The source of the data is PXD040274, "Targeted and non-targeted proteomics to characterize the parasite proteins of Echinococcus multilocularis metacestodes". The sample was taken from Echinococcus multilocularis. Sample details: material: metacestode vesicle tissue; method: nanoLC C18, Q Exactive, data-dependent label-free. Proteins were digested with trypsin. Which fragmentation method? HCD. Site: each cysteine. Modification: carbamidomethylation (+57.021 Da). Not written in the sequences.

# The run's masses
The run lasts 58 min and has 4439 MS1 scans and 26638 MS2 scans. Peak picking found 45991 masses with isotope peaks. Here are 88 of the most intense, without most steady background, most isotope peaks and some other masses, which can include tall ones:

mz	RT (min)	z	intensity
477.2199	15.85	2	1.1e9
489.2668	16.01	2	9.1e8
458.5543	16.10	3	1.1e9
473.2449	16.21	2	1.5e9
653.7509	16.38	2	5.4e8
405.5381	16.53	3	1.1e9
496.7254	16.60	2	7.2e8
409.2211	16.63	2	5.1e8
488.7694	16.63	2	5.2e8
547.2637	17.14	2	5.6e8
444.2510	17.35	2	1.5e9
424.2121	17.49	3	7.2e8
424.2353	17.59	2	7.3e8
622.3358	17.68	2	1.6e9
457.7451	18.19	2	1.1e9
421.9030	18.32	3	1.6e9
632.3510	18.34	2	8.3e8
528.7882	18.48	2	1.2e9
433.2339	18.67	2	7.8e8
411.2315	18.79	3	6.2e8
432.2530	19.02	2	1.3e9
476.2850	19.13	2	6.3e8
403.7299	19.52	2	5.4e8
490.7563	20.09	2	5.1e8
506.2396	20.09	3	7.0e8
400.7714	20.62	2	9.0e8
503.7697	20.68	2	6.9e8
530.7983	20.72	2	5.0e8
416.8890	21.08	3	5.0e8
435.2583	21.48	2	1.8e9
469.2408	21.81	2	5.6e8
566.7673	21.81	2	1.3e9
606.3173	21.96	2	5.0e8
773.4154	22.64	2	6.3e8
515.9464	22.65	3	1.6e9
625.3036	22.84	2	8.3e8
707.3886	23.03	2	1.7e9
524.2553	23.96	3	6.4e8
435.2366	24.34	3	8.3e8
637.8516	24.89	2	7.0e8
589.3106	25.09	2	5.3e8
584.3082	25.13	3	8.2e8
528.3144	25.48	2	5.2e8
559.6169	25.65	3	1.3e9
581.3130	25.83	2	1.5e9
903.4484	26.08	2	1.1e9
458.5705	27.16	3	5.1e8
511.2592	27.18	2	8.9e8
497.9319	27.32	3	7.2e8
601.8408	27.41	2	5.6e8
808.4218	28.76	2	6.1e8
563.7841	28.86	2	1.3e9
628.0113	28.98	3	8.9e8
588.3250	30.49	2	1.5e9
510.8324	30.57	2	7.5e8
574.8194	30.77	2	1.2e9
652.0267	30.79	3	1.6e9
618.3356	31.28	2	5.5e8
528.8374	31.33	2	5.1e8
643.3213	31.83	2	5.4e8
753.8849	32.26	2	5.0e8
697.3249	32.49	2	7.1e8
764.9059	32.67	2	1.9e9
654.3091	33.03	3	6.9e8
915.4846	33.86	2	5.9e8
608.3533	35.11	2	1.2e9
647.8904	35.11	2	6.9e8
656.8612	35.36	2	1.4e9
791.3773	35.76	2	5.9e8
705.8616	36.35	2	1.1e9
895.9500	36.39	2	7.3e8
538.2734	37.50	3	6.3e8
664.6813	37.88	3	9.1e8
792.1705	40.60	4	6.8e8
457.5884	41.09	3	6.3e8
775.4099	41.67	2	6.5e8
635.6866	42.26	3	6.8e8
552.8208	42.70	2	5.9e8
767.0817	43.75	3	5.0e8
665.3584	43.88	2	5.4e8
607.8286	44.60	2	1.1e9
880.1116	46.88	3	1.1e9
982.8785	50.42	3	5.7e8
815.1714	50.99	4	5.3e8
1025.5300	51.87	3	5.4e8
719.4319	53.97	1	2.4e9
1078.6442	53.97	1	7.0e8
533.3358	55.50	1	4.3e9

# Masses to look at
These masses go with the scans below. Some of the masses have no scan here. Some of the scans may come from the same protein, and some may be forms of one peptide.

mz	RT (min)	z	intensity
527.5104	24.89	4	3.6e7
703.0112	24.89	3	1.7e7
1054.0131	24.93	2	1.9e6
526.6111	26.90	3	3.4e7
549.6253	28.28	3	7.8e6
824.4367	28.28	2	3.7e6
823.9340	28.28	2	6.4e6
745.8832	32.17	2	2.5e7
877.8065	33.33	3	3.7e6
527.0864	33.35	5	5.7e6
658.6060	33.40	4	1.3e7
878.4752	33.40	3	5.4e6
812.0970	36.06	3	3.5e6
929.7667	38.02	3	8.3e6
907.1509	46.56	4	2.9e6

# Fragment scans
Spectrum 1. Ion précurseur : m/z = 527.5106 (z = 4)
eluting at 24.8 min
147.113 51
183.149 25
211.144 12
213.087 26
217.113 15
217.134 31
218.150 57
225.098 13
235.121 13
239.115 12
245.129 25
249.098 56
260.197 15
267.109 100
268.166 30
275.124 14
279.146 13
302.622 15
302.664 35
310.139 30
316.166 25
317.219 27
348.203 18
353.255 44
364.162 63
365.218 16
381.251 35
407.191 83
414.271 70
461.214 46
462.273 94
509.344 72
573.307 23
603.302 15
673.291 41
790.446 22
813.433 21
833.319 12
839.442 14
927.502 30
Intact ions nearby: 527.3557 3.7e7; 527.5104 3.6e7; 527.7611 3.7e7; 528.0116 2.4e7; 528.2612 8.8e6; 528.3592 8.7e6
Suggested sequence: (+42.01)-SHPPPDCPIHHSLQPFAK
Reliability: confident
Peak identities:
147.11 y1
183.15 int(PI-CO)
211.14 int(PI)
213.09 int(PD)
217.13 int(PF-CO)
218.15 y2
225.10 int(HS)
235.12 int(HP)
239.12 a2
245.13 int(PF)
249.10 b2-H2O
267.11 b2
275.12 int(HH)
310.14 int(PPD)
316.17 int(PFA)
348.20 int(PIH)
364.16 b3
365.22 y3
407.19 int(PPPD)
461.21 b4
462.27 y4
573.31 y5-NH3
673.29 b6
790.45 y7
833.32 b7
927.50 y8

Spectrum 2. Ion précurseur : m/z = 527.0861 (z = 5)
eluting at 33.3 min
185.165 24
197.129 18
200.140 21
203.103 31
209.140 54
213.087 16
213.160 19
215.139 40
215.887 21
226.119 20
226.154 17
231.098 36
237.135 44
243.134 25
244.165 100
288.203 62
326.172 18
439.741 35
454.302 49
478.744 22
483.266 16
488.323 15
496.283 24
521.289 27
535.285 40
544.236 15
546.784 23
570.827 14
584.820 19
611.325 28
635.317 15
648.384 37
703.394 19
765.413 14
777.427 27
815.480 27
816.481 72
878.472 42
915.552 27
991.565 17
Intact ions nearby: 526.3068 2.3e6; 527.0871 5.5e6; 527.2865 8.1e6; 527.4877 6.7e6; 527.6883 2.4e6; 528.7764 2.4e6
Suggested sequence: AKNDDGKVQIVLETELTEGHPLPK
Reliability: confident
Peak identities:
200.14 b2
226.15 y2-H2O
244.17 y2
439.74 y8++
454.30 y4
478.74 b9++
496.28 y9++
535.29 b10++
544.24 b5
584.82 b11++
611.33 y11++
648.38 y6
777.43 y7
878.47 y8
991.57 y9

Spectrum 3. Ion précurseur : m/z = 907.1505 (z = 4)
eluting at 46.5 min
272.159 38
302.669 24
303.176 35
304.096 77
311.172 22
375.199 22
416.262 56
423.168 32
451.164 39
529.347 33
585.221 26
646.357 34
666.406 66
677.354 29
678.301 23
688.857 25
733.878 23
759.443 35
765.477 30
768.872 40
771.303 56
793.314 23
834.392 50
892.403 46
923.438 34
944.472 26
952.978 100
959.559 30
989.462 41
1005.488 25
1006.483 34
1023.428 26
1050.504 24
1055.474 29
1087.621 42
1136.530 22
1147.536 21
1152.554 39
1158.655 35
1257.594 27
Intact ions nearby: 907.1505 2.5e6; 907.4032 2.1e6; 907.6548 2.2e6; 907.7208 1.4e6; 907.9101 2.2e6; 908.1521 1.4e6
Suggested sequence: DMGFIFFNEETGQMYFMCSDNTGHVHILAGR picked at isotope +1
Reliability: leaning
Could also be: DMGFIFFN(+0.98)EETGQMYFMCSDNTGHVHILAGR (doubtful)
Either deamidation, or the instrument picked a heavier isotope.
Peak identities, assuming the first:
303.18 y3
304.10 b3
416.26 y4
423.17 a4
451.16 b4
529.35 y5
666.41 y6
688.86 y13++
765.48 y7
768.87 y14++
834.39 y15++
959.56 y9
989.46 y17++

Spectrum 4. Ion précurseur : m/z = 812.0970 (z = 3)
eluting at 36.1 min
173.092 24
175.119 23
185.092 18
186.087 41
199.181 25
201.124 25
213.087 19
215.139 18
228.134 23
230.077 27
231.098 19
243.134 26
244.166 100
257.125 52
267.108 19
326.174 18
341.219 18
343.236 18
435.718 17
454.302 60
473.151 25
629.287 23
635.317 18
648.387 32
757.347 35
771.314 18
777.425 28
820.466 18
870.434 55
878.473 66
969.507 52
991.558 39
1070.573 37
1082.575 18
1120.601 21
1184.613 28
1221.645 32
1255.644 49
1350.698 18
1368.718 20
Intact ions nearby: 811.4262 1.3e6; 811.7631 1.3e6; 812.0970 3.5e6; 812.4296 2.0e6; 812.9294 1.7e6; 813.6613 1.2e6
Suggested sequence: NDDGKVQIVLETELTEGHPLPK picked at isotope +2
Reliability: confident
Peak identities:
213.09 int(ET-H2O)
215.14 int(LT)
228.13 int(VQ)
230.08 b2
231.10 int(ET)
243.13 int(LE)
244.17 y2
341.22 int(VQI)
435.72 b8++
454.30 y4
629.29 b6
648.39 y6
757.35 b7
777.43 y7
870.43 b8
878.47 y8
969.51 b9
991.56 y9
1082.58 b10
1120.60 y10
1221.65 y11
1350.70 y12

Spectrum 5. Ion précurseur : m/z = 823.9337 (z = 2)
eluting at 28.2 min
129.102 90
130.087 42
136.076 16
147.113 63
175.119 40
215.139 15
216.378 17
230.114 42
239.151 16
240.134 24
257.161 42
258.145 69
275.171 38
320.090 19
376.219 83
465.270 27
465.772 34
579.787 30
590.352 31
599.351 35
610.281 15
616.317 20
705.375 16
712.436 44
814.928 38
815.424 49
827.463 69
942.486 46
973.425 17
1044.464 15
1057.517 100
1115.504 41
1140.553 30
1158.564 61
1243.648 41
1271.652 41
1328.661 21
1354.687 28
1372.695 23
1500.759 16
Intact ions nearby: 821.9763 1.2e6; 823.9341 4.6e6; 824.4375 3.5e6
Suggested sequence: REISLIDDDTLTQK
Reliability: confident
Peak identities:
129.10 y1-H2O
130.09 y1-NH3
147.11 y1
215.14 int(TL)
230.11 int(TQ)
257.16 y2-H2O
258.15 y2-NH3
275.17 y2
376.22 y3
579.79 b10++
590.35 y5
599.35 b5
705.38 y6
712.44 b6
814.93 prec-H2O++
815.42 prec-NH3++
827.46 b7
942.49 b8
1057.52 b9
1140.55 b10-H2O
1158.56 b10
1243.65 a11
1271.65 b11
1354.69 b12-H2O
1372.70 b12
1500.76 b13
Apparently also in the isolation window: IGM(+15.99)DVAASEFYQDGK (2+, m/z 823.87): y5 610.28, y8 973.43, y9 1044.46, y10 1115.50

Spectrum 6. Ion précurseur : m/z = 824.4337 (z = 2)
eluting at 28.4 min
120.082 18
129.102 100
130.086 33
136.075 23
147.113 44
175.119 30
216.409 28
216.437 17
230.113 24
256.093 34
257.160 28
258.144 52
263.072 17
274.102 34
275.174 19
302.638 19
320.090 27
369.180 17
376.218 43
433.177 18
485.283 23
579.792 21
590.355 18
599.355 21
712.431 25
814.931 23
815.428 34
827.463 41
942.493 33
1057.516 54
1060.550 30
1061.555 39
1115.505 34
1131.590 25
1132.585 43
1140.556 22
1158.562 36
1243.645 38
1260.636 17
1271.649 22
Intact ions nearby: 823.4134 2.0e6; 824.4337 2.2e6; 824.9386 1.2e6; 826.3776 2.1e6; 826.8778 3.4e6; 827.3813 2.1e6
Suggested sequence: REISLIDDDTLTQK picked at isotope +1
Reliability: confident
Peak identities:
129.10 y1-H2O
130.09 y1-NH3
147.11 y1
230.11 int(TQ)
257.16 y2-H2O
258.14 y2-NH3
275.17 y2
376.22 y3
579.79 b10++
590.36 y5
599.36 b5
712.43 b6
814.93 prec-H2O++
815.43 prec-NH3++
827.46 b7
942.49 b8
1057.52 b9
1140.56 b10-H2O
1158.56 b10
1271.65 b11

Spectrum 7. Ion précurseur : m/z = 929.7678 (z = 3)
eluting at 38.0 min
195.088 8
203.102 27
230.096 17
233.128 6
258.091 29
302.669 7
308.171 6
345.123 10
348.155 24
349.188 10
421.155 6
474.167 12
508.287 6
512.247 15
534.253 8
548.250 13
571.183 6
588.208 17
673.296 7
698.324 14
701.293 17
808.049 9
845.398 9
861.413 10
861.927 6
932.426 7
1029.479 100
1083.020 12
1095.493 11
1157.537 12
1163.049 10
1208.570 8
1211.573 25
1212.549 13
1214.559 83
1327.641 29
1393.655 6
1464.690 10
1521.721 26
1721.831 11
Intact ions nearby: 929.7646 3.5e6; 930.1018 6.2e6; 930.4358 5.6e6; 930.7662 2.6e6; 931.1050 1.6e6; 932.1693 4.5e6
Suggested sequence: TTYPCSENISIGHIGQPSFWYSSR
Reliability: confident
Peak identities:
195.09 int(GH)
203.10 b2
230.10 int(PC-CO)
258.09 int(PC)
308.17 int(IGH)
345.12 int(PCS)
348.16 b3-H2O
421.16 int(YPC)
474.17 int(PCSE)
512.25 y4
588.21 int(PCSEN)
698.32 y5
701.29 int(PCSENI)
808.05 y21+++
845.40 y6
932.43 y7
1029.48 y8
1083.02 y19++
1157.54 y9
1163.05 y20++
1211.57 y21++
1214.56 y10
1327.64 y11
1464.69 y12
1521.72 y13
1721.83 y15

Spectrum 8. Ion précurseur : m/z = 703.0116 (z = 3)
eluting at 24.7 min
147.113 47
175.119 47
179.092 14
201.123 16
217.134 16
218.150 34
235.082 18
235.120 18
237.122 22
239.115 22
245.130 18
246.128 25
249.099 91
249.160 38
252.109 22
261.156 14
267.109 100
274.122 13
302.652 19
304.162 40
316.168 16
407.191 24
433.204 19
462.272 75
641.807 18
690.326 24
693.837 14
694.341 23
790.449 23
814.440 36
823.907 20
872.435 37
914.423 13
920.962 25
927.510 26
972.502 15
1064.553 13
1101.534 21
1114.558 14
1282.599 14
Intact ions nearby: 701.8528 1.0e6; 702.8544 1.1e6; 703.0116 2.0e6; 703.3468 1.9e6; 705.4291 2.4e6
Same neutral mass as scan 1, at another charge and at about the same time. The peaks in common include scan 1's b2, y1, y2, y4, y7 and y8.
Suggested sequence: (+42.01)-SHPPPDCPIHHSLQPFAK
Reliability: confident
Peak identities:
147.11 y1
201.12 y2-NH3
217.13 int(PF-CO)
218.15 y2
235.12 int(HP)
239.12 a2
245.13 int(PF)
249.10 b2-H2O
267.11 b2
316.17 int(PFA)
407.19 int(PPPD)
462.27 y4
790.45 y7
823.91 y14++
872.44 y15++
920.96 y16++
927.51 y8

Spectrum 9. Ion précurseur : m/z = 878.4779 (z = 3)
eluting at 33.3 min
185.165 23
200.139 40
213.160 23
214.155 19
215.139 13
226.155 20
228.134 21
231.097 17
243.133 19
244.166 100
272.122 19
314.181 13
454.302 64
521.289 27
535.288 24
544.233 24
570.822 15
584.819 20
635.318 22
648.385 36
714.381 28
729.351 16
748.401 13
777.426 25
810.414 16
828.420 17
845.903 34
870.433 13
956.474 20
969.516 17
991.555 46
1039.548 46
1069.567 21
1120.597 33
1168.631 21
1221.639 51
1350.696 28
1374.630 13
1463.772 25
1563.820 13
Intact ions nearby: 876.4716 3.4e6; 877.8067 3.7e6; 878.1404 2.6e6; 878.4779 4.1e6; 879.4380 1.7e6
Suggested sequence: AKNDDGKVQIVLETELTEGHPLPK picked at isotope +2
Reliability: confident
Peak identities:
185.17 int(IV-CO)
200.14 b2
213.16 int(IV)
215.14 int(LT)
226.16 y2-H2O
228.13 int(VQ)
231.10 int(ET)
243.13 int(LE)
244.17 y2
314.18 b3
454.30 y4
535.29 b10++
544.23 b5
584.82 b11++
648.39 y6
729.35 b7
777.43 y7
810.41 b8-H2O
828.42 b8
956.47 b9
991.56 y9
1069.57 b10
1120.60 y10
1168.63 b11
1221.64 y11
1350.70 y12
1463.77 y13

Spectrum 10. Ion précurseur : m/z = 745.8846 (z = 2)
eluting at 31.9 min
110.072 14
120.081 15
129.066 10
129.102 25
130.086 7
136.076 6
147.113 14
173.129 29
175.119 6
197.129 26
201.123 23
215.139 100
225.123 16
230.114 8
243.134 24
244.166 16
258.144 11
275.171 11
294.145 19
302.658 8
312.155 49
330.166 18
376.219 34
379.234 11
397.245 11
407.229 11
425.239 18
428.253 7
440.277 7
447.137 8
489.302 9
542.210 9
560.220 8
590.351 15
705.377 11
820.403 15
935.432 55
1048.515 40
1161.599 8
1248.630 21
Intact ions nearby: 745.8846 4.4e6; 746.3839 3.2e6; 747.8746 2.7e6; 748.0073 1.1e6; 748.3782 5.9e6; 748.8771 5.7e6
Against scan 5, this peptide measures about 156.10 Da lighter. The peaks in common include that scan's y1, y2, y3, y5 and y6.
Suggested sequence: EISLIDDDTLTQK
Reliability: confident
Peak identities:
129.10 y1-H2O
130.09 y1-NH3
147.11 y1
173.13 int(IS-CO)
201.12 int(IS)
215.14 a2
225.12 b2-H2O
230.11 int(TQ)
243.13 b2
258.14 y2-NH3
275.17 y2
312.16 b3-H2O
330.17 b3
376.22 y3
425.24 b4-H2O
447.14 int(DDDT)
489.30 y4
590.35 y5
705.38 y6
820.40 y7
935.43 y8
1048.52 y9
1161.60 y10
1248.63 y11

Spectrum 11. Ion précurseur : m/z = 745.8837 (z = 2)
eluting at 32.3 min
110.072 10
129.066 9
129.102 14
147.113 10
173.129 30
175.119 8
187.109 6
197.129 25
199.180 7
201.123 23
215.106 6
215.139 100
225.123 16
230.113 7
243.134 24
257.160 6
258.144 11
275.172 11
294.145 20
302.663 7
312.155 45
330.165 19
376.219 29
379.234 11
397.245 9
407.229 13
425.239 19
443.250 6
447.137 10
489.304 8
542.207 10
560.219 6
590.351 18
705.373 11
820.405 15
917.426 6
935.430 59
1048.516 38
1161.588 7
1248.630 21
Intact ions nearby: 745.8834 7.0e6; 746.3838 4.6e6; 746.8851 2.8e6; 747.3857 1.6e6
Same precursor as scan 10 and at about the same time. The peaks in common include that scan's y3, y4, y5, y6, y7, y8, y9 and y11.
Suggested sequence: EISLIDDDTLTQK
Reliability: confident
Peak identities:
129.10 y1-H2O
147.11 y1
173.13 int(IS-CO)
201.12 int(IS)
215.14 a2
225.12 b2-H2O
230.11 int(TQ)
243.13 b2
257.16 y2-H2O
258.14 y2-NH3
275.17 y2
312.16 b3-H2O
330.17 b3
376.22 y3
425.24 b4-H2O
443.25 b4
447.14 int(DDDT)
489.30 y4
590.35 y5
705.37 y6
820.41 y7
917.43 y8-H2O
935.43 y8
1048.52 y9
1248.63 y11

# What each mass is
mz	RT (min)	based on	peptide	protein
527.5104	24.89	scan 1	(+42.01)-SHPPPDCPIHHSLQPFAK	THAP domain containing protein 4 (A0A068Y7V7)
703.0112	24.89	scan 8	(+42.01)-SHPPPDCPIHHSLQPFAK	THAP domain containing protein 4 (A0A068Y7V7)
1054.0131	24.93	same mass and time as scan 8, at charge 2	(+42.01)-SHPPPDCPIHHSLQPFAK	THAP domain containing protein 4 (A0A068Y7V7)
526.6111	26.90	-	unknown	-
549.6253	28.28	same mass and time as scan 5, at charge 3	REISLIDDDTLTQK	THAP domain containing protein 4 (A0A068Y7V7)
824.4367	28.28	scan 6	REISLIDDDTLTQK picked at isotope +1	THAP domain containing protein 4 (A0A068Y7V7)
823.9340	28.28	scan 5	REISLIDDDTLTQK	THAP domain containing protein 4 (A0A068Y7V7)
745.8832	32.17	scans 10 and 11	EISLIDDDTLTQK	THAP domain containing protein 4 (A0A068Y7V7)
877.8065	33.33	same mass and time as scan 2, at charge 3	AKNDDGKVQIVLETELTEGHPLPK	THAP domain containing protein 4 (A0A068Y7V7)
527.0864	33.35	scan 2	AKNDDGKVQIVLETELTEGHPLPK	THAP domain containing protein 4 (A0A068Y7V7)
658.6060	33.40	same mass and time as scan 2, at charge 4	AKNDDGKVQIVLETELTEGHPLPK	THAP domain containing protein 4 (A0A068Y7V7)
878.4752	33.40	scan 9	AKNDDGKVQIVLETELTEGHPLPK picked at isotope +2	THAP domain containing protein 4 (A0A068Y7V7)
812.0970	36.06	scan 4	NDDGKVQIVLETELTEGHPLPK picked at isotope +2	THAP domain containing protein 4 (A0A068Y7V7)
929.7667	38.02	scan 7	TTYPCSENISIGHIGQPSFWYSSR	THAP domain containing protein 4 (A0A068Y7V7)
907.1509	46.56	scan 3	DMGFIFFNEETGQMYFMCSDNTGHVHILAGR picked at isotope +1 (uncertain)	THAP domain containing protein 4 (A0A068Y7V7)

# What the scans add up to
- Scans 1, 2, 3, 4, 5, 6, 7, 8, 9, 10 and 11: 7 peptides of THAP domain containing protein 4 (EmuJ_000567400, A0A068Y7V7). These scans cover residues 2-19, 36-59, 70-124 and 133-146 of its 177 residues.